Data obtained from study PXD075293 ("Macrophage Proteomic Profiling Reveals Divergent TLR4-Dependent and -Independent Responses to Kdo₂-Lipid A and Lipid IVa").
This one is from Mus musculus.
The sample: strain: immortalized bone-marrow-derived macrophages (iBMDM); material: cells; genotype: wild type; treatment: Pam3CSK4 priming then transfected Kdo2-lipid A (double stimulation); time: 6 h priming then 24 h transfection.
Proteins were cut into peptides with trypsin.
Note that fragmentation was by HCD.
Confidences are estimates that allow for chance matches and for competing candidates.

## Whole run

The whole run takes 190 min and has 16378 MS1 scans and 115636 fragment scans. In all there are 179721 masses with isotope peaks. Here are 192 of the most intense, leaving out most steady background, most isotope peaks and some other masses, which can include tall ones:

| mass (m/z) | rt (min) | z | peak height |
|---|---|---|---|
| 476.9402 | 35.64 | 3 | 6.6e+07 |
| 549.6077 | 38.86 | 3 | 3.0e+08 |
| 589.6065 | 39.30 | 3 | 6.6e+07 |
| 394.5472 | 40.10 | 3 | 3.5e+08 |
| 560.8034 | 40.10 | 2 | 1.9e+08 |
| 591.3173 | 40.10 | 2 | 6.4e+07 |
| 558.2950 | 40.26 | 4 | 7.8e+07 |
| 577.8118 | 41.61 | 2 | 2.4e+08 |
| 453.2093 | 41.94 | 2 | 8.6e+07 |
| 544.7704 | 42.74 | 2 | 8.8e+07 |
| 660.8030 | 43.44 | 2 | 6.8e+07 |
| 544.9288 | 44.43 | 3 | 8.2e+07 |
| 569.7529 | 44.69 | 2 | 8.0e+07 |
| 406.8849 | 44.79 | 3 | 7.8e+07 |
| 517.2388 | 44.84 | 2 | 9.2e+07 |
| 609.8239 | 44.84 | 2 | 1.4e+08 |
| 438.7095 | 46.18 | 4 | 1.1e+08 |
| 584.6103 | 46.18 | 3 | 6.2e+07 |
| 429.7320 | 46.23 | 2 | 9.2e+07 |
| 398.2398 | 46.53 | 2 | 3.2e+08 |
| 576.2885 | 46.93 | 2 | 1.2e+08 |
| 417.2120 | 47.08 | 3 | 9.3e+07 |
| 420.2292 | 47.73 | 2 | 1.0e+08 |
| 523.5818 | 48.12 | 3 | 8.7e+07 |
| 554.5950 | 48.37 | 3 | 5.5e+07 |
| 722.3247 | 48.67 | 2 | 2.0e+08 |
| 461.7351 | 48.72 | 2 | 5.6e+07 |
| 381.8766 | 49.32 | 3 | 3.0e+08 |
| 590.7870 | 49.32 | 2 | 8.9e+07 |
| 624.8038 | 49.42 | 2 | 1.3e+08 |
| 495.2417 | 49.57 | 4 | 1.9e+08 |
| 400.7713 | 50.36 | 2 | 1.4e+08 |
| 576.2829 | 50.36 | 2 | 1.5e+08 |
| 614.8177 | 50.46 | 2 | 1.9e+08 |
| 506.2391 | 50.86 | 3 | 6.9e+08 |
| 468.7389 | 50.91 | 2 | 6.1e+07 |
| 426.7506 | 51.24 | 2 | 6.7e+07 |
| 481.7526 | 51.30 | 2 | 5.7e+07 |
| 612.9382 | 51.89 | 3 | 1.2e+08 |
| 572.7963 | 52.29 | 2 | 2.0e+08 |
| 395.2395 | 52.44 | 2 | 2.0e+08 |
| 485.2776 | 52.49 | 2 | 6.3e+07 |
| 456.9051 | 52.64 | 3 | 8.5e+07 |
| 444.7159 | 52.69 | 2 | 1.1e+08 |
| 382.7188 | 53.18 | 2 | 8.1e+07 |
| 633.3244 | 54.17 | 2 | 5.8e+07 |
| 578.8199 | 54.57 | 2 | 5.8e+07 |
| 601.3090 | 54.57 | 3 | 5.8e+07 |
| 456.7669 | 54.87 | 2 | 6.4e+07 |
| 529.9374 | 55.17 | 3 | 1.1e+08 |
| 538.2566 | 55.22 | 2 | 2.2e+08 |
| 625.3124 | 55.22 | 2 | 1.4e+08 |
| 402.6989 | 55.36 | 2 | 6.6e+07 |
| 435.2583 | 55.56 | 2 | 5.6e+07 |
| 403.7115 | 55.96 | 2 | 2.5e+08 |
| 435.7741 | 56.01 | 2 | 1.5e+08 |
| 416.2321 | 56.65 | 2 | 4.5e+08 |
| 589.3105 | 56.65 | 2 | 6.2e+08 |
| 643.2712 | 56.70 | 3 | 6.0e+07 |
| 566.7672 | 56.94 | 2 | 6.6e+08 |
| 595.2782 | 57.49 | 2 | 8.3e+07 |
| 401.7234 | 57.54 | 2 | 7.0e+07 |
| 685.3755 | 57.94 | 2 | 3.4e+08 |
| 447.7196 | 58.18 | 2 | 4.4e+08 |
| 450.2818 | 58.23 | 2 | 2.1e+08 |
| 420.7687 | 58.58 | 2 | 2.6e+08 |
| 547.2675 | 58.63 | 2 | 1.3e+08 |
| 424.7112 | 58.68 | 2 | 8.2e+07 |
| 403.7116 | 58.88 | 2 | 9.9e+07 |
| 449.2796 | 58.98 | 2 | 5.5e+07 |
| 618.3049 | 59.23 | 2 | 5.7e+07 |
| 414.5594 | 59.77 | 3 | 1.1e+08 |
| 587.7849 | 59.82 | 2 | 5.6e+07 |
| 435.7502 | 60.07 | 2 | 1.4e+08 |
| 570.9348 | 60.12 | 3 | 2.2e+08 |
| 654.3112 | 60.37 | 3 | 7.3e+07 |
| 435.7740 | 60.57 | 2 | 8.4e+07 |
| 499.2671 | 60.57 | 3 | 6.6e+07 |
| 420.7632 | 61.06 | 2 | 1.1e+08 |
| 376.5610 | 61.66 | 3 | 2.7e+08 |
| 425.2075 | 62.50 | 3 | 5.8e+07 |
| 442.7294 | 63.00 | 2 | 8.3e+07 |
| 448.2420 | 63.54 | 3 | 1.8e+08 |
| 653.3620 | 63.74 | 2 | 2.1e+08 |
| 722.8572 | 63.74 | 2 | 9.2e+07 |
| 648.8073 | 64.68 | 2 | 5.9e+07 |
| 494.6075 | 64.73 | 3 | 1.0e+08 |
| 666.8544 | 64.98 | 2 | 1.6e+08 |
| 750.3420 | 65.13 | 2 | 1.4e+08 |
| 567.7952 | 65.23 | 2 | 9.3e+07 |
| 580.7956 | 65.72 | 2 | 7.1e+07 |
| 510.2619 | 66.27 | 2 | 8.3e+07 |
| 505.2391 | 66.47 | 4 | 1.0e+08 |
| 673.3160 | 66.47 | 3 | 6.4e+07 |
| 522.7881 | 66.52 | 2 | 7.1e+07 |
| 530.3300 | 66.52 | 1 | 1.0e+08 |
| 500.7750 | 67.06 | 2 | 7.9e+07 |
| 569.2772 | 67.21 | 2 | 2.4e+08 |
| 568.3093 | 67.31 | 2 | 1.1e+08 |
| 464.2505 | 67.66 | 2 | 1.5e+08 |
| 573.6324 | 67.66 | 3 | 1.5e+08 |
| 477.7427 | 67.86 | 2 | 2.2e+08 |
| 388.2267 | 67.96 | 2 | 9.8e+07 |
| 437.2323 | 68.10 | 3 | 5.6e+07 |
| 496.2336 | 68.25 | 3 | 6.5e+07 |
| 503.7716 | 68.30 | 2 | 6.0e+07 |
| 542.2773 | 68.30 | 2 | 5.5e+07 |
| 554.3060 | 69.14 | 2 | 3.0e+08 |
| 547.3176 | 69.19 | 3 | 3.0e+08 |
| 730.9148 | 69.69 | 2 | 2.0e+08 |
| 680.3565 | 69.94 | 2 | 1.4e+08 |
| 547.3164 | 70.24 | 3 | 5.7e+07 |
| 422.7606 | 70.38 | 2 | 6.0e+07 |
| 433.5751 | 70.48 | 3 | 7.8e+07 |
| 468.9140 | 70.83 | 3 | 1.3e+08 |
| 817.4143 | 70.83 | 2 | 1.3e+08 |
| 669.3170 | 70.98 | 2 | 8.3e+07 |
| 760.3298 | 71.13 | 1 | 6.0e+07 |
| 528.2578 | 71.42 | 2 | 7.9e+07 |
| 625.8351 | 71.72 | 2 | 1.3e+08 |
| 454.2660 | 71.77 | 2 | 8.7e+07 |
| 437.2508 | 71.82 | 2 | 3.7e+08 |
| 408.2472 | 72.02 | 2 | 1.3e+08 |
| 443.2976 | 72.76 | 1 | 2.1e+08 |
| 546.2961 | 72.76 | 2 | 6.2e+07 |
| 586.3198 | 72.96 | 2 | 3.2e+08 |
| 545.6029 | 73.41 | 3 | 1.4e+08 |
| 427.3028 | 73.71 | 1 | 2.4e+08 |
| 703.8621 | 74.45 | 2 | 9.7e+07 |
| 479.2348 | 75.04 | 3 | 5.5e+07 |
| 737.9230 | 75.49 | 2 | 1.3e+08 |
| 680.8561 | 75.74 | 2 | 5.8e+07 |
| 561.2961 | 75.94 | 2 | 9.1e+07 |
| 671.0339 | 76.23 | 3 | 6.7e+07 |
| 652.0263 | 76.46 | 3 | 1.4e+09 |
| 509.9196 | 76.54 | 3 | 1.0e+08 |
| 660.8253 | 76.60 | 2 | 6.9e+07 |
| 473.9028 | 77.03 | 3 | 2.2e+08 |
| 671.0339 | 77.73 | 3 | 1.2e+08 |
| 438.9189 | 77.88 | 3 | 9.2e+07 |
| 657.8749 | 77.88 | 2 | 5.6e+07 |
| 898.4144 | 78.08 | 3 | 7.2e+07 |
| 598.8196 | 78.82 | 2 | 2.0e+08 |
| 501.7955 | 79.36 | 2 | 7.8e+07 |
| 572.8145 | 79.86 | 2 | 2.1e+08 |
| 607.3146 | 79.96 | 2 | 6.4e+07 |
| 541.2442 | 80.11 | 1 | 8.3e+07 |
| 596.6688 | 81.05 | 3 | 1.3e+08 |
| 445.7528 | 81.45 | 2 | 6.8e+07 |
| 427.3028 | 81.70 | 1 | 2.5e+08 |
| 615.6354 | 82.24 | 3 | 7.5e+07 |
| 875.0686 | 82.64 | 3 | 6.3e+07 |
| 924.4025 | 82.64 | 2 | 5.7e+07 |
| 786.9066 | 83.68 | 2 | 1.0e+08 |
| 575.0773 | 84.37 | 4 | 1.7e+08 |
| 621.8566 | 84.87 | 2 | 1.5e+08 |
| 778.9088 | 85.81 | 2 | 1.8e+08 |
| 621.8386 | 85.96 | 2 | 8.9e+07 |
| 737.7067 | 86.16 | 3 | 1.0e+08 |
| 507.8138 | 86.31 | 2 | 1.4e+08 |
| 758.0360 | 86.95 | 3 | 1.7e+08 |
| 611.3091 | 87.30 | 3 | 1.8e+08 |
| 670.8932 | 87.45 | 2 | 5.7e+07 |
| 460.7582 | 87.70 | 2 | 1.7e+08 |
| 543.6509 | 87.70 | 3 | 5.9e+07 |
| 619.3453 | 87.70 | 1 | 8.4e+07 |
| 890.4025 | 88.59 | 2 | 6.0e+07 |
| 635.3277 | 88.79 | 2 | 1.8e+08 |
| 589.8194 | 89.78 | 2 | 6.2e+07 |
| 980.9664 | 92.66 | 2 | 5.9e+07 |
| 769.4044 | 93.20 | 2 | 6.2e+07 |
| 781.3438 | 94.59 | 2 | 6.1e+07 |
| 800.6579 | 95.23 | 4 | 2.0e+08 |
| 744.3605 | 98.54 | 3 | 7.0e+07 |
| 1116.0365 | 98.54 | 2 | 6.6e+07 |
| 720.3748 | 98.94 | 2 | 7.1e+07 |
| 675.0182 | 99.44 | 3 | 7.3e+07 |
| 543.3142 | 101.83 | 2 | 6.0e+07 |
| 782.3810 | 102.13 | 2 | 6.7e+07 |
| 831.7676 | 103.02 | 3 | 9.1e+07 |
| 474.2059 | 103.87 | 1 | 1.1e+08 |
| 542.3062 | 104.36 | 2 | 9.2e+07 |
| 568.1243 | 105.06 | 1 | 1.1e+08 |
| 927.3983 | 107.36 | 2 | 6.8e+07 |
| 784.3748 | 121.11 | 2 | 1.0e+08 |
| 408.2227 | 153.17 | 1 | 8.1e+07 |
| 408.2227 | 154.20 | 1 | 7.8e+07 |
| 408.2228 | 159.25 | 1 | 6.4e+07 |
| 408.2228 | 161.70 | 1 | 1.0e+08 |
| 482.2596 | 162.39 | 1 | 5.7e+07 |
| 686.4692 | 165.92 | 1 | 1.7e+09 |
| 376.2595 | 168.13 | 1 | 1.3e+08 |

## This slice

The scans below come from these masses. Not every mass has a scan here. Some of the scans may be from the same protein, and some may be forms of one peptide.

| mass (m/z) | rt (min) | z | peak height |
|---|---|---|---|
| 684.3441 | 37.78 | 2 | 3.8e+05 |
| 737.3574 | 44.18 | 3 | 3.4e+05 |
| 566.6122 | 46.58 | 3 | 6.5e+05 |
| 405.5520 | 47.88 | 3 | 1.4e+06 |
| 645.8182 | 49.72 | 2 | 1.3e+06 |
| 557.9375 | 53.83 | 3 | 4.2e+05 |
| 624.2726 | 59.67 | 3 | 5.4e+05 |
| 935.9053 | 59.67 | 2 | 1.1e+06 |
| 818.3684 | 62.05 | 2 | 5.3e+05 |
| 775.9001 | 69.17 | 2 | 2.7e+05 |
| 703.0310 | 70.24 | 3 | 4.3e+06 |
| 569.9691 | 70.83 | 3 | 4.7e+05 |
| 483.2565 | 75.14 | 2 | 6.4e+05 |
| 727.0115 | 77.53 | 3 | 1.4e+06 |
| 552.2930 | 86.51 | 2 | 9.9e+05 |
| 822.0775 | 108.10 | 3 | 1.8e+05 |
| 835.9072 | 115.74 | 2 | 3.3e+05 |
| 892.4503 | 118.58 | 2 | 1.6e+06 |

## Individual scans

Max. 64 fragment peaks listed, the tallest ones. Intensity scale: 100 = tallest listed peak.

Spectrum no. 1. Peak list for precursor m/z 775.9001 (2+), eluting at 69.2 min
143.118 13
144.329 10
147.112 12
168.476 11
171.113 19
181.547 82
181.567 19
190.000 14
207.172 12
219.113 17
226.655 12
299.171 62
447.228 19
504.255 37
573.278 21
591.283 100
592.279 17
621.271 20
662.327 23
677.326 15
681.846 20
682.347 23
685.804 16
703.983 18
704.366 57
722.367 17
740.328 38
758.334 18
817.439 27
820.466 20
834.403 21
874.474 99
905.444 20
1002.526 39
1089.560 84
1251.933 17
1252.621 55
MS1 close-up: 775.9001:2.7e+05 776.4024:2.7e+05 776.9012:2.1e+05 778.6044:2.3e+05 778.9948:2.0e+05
Fragment matches:
m/z 143.118: a2+
m/z 171.113: b2+
m/z 299.171: b3+
m/z 447.228: y4+
m/z 504.255: y5+
m/z 573.278: y6-H2O+
m/z 591.283: y6+
m/z 677.326: b6+
m/z 681.846: y13-H2O++
m/z 682.347: y13-H2O++ isotope
m/z 704.366: y7+
m/z 817.439: y8+
m/z 874.474: y9+
m/z 1002.526: y10+
m/z 1089.560: y11+
m/z 1252.621: y12+
Peptide: GLQYSQGLISGSNAR
Confidence: 0.99

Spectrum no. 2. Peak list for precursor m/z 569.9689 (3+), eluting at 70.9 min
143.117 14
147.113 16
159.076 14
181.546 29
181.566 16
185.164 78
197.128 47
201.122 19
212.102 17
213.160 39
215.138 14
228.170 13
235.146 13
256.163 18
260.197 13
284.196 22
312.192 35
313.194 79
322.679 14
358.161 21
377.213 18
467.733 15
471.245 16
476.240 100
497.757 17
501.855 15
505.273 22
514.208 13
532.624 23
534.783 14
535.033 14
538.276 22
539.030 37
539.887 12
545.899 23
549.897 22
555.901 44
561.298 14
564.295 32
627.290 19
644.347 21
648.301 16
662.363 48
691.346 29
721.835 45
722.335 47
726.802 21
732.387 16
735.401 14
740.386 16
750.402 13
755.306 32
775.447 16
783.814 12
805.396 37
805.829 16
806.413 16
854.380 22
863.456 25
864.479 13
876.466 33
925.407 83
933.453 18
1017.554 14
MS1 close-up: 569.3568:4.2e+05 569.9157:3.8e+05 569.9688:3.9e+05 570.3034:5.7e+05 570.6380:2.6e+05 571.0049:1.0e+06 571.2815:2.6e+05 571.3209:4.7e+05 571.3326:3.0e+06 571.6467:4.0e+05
Fragment matches:
m/z 322.679: b6-H2O++
m/z 377.213: y3+
m/z 505.273: y4+
m/z 564.295: parent-NH3+++
m/z 644.347: b6-H2O+
m/z 662.363: b6+
m/z 691.346: y5+
m/z 775.447: b7+
m/z 805.396: y6+
m/z 933.453: y7+
m/z 1017.554: b9+
Peptide: RVFSATLQNWQTTR
Confidence: 0.90

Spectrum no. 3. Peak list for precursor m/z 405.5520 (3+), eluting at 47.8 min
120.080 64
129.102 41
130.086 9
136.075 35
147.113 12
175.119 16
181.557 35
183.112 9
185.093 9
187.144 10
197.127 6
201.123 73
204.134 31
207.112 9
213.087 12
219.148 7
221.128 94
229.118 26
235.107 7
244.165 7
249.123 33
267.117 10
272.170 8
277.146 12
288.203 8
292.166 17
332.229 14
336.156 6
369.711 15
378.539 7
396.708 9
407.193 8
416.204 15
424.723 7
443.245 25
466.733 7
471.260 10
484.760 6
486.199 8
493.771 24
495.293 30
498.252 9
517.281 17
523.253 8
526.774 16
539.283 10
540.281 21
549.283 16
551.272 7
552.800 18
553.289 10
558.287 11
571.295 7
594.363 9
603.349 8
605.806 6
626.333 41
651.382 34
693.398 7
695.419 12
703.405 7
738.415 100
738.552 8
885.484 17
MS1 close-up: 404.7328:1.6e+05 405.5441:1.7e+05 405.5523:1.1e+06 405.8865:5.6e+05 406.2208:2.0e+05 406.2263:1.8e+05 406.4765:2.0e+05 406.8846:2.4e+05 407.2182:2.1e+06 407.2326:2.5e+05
Fragment matches:
m/z 120.080: F immonium
m/z 129.102: y1-H2O+
m/z 130.086: y1-NH3+
m/z 136.075: Y immonium
m/z 147.113: y1+
m/z 201.123: a2+
m/z 207.112: int FS-CO
m/z 221.128: int TF-CO
m/z 229.118: b2+
m/z 235.107: int FS
m/z 249.123: int TF
m/z 332.229: y2+
m/z 336.156: int TFS
m/z 369.711: y6++
m/z 407.193: int SGVY
m/z 443.245: y7++
m/z 484.760: y8-H2O++
m/z 493.771: y8++
m/z 495.293: y3+
m/z 549.283: y9-H2O++
m/z 558.287: y9++
m/z 594.363: y4+
m/z 651.382: y5+
m/z 738.415: y6+
m/z 885.484: y7+
Peptide: VETFSGVYK[Carbamidomethyl]K
Confidence: 0.75

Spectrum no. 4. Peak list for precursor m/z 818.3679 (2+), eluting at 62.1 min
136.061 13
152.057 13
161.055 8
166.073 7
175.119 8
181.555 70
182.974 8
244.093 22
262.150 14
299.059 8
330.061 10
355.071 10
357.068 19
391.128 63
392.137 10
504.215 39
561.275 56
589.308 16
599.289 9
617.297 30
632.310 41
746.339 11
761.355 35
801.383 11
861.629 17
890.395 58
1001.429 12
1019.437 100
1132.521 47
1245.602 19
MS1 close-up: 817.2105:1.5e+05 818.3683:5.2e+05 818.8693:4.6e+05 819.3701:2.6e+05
Fragment matches:
m/z 175.119: y1+
m/z 244.093: b2+
m/z 262.150: y2+
m/z 391.128: b3+
m/z 504.215: b4+
m/z 561.275: y6+
m/z 599.289: b5-H2O+
m/z 617.297: b5+
m/z 632.310: y7+
m/z 746.339: b6+
m/z 761.355: y8+
m/z 890.395: y9+
m/z 1001.429: y10-H2O+
m/z 1019.437: y10+
m/z 1132.521: y11+
m/z 1245.602: y12+
Peptide: DQM[Oxidation]LLEEEAGGGQSR
Confidence: 0.99

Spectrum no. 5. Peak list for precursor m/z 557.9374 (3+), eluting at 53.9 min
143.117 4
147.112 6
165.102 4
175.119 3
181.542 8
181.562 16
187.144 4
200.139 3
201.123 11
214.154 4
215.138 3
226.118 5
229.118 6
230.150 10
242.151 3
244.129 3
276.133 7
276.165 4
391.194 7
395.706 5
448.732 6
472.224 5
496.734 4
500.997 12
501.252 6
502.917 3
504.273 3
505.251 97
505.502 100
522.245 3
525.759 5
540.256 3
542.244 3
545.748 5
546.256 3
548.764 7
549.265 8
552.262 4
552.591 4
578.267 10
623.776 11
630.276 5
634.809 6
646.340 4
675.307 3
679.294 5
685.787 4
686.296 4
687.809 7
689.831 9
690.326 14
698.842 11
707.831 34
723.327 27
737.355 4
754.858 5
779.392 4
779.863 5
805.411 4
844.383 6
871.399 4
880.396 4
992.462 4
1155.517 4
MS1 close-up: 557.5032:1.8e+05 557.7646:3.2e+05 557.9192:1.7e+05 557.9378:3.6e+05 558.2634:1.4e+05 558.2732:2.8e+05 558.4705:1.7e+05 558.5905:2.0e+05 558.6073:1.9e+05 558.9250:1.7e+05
Fragment matches:
m/z 175.119: y1+
m/z 276.133: b2+
m/z 395.706: y7++
m/z 496.734: y9++
m/z 552.262: parent-NH3+++
m/z 578.267: y10++
m/z 634.809: y11++
m/z 689.831: y12-H2O++
m/z 690.326: y12-NH3++
m/z 698.842: y12++
m/z 992.462: y9+
m/z 1155.517: y10+
Peptide: FQQIYSDGSDEVKR
Confidence: 0.90

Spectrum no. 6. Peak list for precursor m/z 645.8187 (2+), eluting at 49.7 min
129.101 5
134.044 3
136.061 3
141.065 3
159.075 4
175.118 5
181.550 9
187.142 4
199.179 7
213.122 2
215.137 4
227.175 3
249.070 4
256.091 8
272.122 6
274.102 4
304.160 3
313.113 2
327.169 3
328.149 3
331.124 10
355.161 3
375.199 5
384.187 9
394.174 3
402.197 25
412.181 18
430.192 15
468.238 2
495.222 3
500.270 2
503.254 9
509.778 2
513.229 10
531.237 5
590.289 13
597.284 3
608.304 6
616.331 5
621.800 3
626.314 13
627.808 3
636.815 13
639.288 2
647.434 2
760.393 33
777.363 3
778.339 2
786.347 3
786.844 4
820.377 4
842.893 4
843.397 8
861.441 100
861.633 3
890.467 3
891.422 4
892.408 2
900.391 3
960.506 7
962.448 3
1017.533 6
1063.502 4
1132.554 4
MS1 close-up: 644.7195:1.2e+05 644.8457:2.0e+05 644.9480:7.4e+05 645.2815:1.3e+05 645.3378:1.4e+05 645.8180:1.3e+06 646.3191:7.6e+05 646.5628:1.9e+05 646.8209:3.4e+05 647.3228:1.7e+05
Fragment matches:
m/z 141.065: b2-H2O+
m/z 159.075: b2+
m/z 175.118: y1+
m/z 187.142: int TL-CO
m/z 215.137: int TL
m/z 256.091: b3-H2O+
m/z 272.122: int DGV
m/z 274.102: b3+
m/z 304.160: y2+
m/z 313.113: b4-H2O+
m/z 331.124: b4+
m/z 375.199: y3+
m/z 402.197: a5+
m/z 412.181: b5-H2O+
m/z 430.192: b5+
m/z 503.254: y4+
m/z 513.229: b6-H2O+
m/z 531.237: b6+
m/z 590.289: y5+
m/z 608.304: y12-H2O++
m/z 626.314: b7-H2O+
m/z 636.815: parent-H2O++
m/z 760.393: y7+
m/z 861.441: y8+
m/z 960.506: y9+
m/z 1017.533: y10+
m/z 1132.554: y11+
Peptide: GTDGVTLGSQAER
Confidence: 0.99

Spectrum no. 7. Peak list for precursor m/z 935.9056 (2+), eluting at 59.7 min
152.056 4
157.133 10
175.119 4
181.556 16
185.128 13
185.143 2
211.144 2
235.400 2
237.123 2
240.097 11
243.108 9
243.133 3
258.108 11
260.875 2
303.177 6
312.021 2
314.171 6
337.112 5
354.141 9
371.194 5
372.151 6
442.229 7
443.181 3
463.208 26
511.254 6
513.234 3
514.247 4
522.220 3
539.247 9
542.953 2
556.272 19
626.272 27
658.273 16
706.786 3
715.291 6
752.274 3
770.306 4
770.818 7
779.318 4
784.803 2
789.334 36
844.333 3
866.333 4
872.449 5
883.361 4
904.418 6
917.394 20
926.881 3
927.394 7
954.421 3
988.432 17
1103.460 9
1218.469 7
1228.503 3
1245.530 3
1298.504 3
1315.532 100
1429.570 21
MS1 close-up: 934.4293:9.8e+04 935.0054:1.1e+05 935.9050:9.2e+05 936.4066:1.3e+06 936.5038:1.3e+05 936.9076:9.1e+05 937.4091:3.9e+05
Fragment matches:
m/z 157.133: a2+
m/z 175.119: y1+
m/z 185.128: b2+
m/z 240.097: int EQ-H2O
m/z 243.108: int QN
m/z 243.133: int LE
m/z 258.108: int EQ
m/z 303.177: y2+
m/z 314.171: b3+
m/z 354.141: int EQN-H2O
m/z 371.194: int LEQ
m/z 372.151: int EQN
m/z 442.229: b4+
m/z 463.208: y3+
m/z 539.247: b5-NH3+
m/z 556.272: b5+
m/z 626.272: y4+
m/z 658.273: y10++
m/z 706.786: y11-NH3++
m/z 715.291: y11++
m/z 770.306: y12-H2O++
m/z 770.818: y12-NH3++
m/z 779.318: y12++
m/z 789.334: y5+
m/z 917.394: y6+
m/z 927.394: parent-NH3++
m/z 954.421: b9+
m/z 988.432: y7+
m/z 1103.460: y8+
m/z 1218.469: y9+
m/z 1228.503: b11-NH3+
m/z 1245.530: b11+
m/z 1298.504: y10-NH3+
m/z 1315.532: y10+
m/z 1429.570: y11+
Peptide: ALEQNPDDAQYYC[Carbamidomethyl]QR
Confidence: 0.99

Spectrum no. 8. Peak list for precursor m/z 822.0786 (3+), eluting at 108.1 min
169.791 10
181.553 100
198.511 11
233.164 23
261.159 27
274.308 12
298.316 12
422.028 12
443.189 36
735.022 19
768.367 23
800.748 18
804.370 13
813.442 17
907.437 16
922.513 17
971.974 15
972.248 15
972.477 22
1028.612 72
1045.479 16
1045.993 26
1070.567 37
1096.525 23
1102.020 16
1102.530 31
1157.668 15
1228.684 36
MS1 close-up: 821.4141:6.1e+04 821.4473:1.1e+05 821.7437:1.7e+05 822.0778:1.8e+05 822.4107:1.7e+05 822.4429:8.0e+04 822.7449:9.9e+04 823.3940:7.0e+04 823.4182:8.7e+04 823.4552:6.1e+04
Fragment matches:
m/z 233.164: a2+
m/z 261.159: b2+
m/z 735.022: y19+++
m/z 907.437: y16++
m/z 971.974: y17++
m/z 972.477: y17++ isotope
m/z 1045.479: y18++
m/z 1070.567: y9+
m/z 1102.020: y19++
m/z 1102.530: b19++
Peptide: IFLM[Oxidation]EADLSEEVPHDVAQYIK as its M+1 isotope
Confidence: 0.90

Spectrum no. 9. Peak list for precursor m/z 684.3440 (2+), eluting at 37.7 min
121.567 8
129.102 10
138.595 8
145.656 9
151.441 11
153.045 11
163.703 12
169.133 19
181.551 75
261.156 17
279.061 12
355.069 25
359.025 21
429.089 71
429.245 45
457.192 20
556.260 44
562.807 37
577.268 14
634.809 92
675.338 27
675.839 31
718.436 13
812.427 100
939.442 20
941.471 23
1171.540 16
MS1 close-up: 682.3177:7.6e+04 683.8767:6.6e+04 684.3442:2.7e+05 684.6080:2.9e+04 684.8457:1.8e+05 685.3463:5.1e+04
Fragment matches:
m/z 129.102: y1-H2O+
m/z 169.133: a2+
m/z 261.156: y2+
m/z 429.245: y4+
m/z 457.192: int PTEE
m/z 556.260: b5+
m/z 634.809: y12++
m/z 675.338: parent-H2O++
m/z 675.839: parent-H2O++ isotope
m/z 812.427: y8+
m/z 939.442: b9+
m/z 941.471: y9+
Peptide: VPTEEPGTQPANK
Confidence: 0.99

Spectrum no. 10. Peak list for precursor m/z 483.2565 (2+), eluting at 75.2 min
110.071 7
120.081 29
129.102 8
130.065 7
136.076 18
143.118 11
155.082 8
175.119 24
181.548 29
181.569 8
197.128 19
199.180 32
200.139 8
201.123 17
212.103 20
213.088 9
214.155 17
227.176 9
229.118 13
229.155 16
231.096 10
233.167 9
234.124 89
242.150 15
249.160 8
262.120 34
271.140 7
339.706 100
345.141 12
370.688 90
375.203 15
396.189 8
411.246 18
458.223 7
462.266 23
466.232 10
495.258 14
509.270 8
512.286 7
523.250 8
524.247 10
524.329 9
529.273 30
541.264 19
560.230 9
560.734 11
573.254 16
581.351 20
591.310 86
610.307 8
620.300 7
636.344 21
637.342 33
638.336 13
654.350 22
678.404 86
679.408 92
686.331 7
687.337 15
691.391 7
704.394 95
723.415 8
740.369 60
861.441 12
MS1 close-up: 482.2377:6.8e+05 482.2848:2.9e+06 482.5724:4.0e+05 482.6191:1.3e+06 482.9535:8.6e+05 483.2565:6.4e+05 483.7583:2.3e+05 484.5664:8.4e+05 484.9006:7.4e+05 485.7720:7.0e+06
Fragment matches:
m/z 120.081: F immonium
m/z 175.119: y1+
m/z 234.124: a2+
m/z 262.120: b2+
m/z 375.203: b3+
m/z 462.266: y4+
m/z 591.310: y5+
m/z 687.337: b6-NH3+
m/z 704.394: y6+
Peptide: NFIESLSR
Confidence: 0.90

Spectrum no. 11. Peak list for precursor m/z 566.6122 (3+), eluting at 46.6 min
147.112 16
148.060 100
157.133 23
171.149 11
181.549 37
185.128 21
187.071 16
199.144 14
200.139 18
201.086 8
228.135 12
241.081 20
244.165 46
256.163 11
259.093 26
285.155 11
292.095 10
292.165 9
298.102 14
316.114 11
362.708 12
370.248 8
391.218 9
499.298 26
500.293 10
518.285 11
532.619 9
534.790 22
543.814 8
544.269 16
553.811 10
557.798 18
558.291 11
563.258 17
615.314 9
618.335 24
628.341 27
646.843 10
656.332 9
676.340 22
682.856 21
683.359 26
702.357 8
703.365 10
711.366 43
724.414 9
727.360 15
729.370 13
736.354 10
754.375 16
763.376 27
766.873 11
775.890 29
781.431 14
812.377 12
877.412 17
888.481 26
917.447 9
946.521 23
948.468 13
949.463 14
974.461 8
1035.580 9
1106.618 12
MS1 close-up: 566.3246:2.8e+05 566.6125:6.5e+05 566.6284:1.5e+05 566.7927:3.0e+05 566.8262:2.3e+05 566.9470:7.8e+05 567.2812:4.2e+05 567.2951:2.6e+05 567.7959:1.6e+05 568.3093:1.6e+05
Fragment matches:
m/z 148.060: y1+
m/z 171.149: a2+
m/z 199.144: b2+
m/z 259.093: y2-H2O+
m/z 316.114: y3-H2O+
m/z 553.811: b10++
m/z 618.335: b11++
m/z 682.856: b12++
m/z 683.359: b12++ isotope
m/z 702.357: b13-H2O++
m/z 711.366: b13++
m/z 766.873: b14-H2O++
m/z 775.890: b14++
m/z 1035.580: b9+
m/z 1106.618: b10+
Peptide: VVVHKETELAEEGEE
Confidence: 0.99
Another precursor seems to contribute: APSRQDVYGPQPQVR (3+), giving y4+ 499.298, y6+ 724.414, y7+ 781.431, b8+ 917.447, b9+ 974.461

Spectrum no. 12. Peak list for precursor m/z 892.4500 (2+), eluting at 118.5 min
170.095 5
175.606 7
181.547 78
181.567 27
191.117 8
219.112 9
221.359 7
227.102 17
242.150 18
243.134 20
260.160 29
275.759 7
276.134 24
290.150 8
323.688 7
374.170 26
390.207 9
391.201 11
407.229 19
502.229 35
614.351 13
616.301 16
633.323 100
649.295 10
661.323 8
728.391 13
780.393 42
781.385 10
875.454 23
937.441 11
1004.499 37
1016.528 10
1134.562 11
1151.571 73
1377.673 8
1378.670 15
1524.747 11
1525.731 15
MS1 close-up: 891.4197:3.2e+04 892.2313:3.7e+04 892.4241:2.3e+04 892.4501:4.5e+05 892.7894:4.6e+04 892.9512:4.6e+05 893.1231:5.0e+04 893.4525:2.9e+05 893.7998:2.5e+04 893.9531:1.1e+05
Fragment matches:
m/z 227.102: int PE
m/z 242.150: y2-H2O+
m/z 243.134: y2-NH3+
m/z 260.160: y2+
m/z 276.134: int FQ
m/z 374.170: int EFP
m/z 390.207: y3-NH3+
m/z 407.229: y3+
m/z 502.229: int PEFQ
m/z 614.351: b6+
m/z 616.301: y5-NH3+
m/z 633.323: y5+
m/z 728.391: b7+
m/z 780.393: y6+
m/z 875.454: b8+
m/z 1004.499: b9+
m/z 1151.571: b10+
m/z 1377.673: b12+
m/z 1524.747: b13+
Peptide: LTGKDVNFEFPEFQL
Confidence: 0.99

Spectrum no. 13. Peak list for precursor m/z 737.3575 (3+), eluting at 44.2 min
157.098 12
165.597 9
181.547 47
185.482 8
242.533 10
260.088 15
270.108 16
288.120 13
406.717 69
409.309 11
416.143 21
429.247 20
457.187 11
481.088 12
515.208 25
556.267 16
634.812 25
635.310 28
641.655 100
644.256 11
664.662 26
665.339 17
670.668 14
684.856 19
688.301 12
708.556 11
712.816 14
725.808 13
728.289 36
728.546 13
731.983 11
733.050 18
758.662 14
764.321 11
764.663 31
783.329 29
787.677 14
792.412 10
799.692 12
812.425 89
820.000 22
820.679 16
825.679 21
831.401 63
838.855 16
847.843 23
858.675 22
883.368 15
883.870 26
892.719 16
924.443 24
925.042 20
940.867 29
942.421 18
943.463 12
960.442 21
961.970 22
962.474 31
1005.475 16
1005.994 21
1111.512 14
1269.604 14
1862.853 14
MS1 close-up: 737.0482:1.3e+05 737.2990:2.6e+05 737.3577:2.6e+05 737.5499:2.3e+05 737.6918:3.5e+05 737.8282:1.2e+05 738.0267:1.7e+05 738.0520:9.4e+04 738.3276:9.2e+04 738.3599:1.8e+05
Relative to scan 9, the neutral mass is about 842.38 Da heavier. The peaks in common include scan 9's y4+, y8+ and y12++.
Fragment matches:
m/z 270.108: b3-H2O+
m/z 288.120: b3+
m/z 406.717: y8++
m/z 429.247: y4+
m/z 634.812: y12++
m/z 635.310: b12++
m/z 641.655: y18+++
m/z 670.668: y19+++
m/z 812.425: y8+
m/z 924.443: b9-H2O+
m/z 961.970: y18++
m/z 962.474: y18++ isotope
m/z 1005.475: y19++
m/z 1269.604: b12+
Peptide: EASPQDSKVPTEEPGTQPANK
Confidence: 0.90

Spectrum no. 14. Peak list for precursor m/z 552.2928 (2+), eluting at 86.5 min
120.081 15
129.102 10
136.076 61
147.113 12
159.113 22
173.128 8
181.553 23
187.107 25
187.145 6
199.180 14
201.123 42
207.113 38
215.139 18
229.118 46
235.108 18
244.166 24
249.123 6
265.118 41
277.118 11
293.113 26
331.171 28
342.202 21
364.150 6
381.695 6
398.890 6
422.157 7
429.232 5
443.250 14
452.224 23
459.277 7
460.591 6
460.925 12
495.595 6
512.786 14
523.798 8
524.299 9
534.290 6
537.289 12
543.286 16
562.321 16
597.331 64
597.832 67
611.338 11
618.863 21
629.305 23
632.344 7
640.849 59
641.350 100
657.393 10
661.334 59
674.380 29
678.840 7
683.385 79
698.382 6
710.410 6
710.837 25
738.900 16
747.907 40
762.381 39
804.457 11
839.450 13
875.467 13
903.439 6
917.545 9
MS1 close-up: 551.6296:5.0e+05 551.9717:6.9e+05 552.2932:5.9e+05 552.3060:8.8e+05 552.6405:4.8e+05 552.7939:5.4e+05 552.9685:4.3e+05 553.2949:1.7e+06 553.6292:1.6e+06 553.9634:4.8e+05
Fragment matches:
m/z 201.123: a2+
m/z 229.118: b2+
m/z 331.171: y5++
m/z 342.202: b3+
m/z 381.695: y6++
m/z 429.232: y7-H2O++
m/z 443.250: b4+
m/z 543.286: parent-H2O++
m/z 597.331: y5-CH4SO+
m/z 661.334: y5+
m/z 698.382: y6-CH4SO+
m/z 762.381: y6+
m/z 875.467: y7+
Peptide: DLLTPLM[Oxidation]ER
Confidence: 0.90

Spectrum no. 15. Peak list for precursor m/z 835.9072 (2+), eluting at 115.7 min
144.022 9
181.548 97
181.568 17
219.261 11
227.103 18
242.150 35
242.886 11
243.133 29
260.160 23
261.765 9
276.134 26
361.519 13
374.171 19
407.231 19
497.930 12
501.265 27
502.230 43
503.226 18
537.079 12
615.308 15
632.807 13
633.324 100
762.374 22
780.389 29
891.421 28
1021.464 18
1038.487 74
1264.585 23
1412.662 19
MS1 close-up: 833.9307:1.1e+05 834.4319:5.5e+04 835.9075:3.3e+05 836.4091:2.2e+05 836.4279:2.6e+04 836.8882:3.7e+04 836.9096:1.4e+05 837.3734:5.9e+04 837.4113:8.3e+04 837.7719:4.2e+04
Compared with scan 12, this peptide measures about 113.09 Da lighter. The peaks in common include scan 12's y2+, y3+, y5+ and y6+. Moved by the same mass: that scan's b6+ to 501.265 (b5+ here), b7+ to 615.308 (b6+ here), b8+ to 762.374 (b7+ here), b9+ to 891.421 (b8+ here), b10+ to 1038.487 (b9+ here).
Fragment matches:
m/z 227.103: int PE
m/z 242.150: y2-H2O+
m/z 243.133: y2-NH3+
m/z 260.160: y2+
m/z 276.134: int FQ
m/z 374.171: int EFP
m/z 407.231: y3+
m/z 501.265: b5+
m/z 502.230: int PEFQ
m/z 615.308: b6+
m/z 633.324: y5+
m/z 762.374: b7+
m/z 780.389: y6+
m/z 891.421: b8+
m/z 1021.464: b9-NH3+
m/z 1038.487: b9+
m/z 1264.585: b11+
Peptide: TGKDVNFEFPEFQL
Confidence: 0.99

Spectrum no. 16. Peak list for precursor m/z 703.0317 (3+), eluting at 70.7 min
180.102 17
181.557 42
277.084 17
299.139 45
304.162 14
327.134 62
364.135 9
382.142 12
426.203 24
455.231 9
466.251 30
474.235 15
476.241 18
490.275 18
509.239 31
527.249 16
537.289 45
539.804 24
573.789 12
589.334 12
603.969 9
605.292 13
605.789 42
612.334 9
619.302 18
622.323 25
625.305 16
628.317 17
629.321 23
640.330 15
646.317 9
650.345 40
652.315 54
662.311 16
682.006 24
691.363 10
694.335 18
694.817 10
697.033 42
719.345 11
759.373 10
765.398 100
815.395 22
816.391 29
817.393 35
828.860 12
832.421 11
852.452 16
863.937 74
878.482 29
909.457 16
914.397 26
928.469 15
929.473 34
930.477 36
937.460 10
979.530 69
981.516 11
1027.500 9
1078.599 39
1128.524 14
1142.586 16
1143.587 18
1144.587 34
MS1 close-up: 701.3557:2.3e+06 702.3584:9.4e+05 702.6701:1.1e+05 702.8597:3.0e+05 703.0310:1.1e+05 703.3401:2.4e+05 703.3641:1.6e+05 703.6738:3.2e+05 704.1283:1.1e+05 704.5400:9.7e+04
Fragment matches:
m/z 466.251: b8-H2O++
m/z 474.235: y10++
m/z 619.302: y7+
m/z 628.317: y14++
m/z 697.033: parent-H2O+++
m/z 852.452: b7+
m/z 929.473: y10-H2O+
m/z 930.477: y10-H2O+ isotope
m/z 981.516: y20-NH3++
m/z 1142.586: b11-H2O+
m/z 1143.587: b11-NH3+
Peptide: QDPIRELPGPGSQLGGTAGEK
Confidence: 0.60
Another precursor seems to contribute: YYVTIIDAPGHR (2+), giving b2+ 327.134, b3+ 426.203, b4+ 527.249, y5+ 537.289, b5+ 640.330, y6+ 652.315, y7+ 765.398, y8+ 878.482, y9+ 979.530, y10+ 1078.599

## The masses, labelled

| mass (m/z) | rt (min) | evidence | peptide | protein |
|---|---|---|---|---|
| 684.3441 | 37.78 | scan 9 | VPTEEPGTQPANK | Rassf4 |
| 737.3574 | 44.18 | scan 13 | EASPQDSKVPTEEPGTQPANK | Rassf4 |
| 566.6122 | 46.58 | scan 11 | VVVHKETELAEEGEE | Epb41l2 |
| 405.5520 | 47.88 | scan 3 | VETFSGVYK[Carbamidomethyl]K (uncertain) | Rps7, if the peptide is right |
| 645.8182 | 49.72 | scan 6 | GTDGVTLGSQAER | Apobr |
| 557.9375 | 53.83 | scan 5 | FQQIYSDGSDEVKR | Sugt1 |
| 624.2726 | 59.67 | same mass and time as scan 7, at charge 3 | ALEQNPDDAQYYC[Carbamidomethyl]QR | Sugt1 |
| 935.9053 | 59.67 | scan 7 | ALEQNPDDAQYYC[Carbamidomethyl]QR | Sugt1 |
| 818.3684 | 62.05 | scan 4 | DQM[Oxidation]LLEEEAGGGQSR | Apobr |
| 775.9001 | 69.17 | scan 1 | GLQYSQGLISGSNAR | Eif2b4 |
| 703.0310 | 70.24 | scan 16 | QDPIRELPGPGSQLGGTAGEK (uncertain) | Eif2b4, if the peptide is right |
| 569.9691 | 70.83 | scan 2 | RVFSATLQNWQTTR | Xpot |
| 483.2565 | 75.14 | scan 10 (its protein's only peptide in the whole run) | NFIESLSR | Aoah (rests on one peptide) |
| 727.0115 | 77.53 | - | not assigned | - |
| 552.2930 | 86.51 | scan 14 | DLLTPLM[Oxidation]ER | Xpot |
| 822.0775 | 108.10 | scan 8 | IFLM[Oxidation]EADLSEEVPHDVAQYIK as its M+1 isotope | Rassf4 |
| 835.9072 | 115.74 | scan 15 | TGKDVNFEFPEFQL | Rps7 |
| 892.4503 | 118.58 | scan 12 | LTGKDVNFEFPEFQL | Rps7 |

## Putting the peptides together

- Scans 2 and 14: 2 peptides of Exportin-T (Xpot, Q9CRT8). These scans cover residues 430-443 and 620-628 of its 963 residues.
- Scans 4 and 6: 2 peptides of Apolipoprotein B receptor (Apobr, Q8VBT6). These scans cover residues 733-745 and 761-775 of its 942 residues.
- Scans 5 and 7: 2 peptides of Protein SGT1 homolog (Sugt1, Q9CX34). These scans cover residues 37-51 and 284-297 of its 336 residues.
- Scans 8, 9 and 13: 3 peptides of Ras association domain-containing protein 4 (Rassf4, Q8CB96). These scans cover residues 96-116 and 256-276 of its 322 residues.
- Scans 12 and 15: 2 peptides of Small ribosomal subunit protein eS7 (Rps7, P62082). These scans cover residues 180-194 of its 194 residues. Scan 3 may belong here too.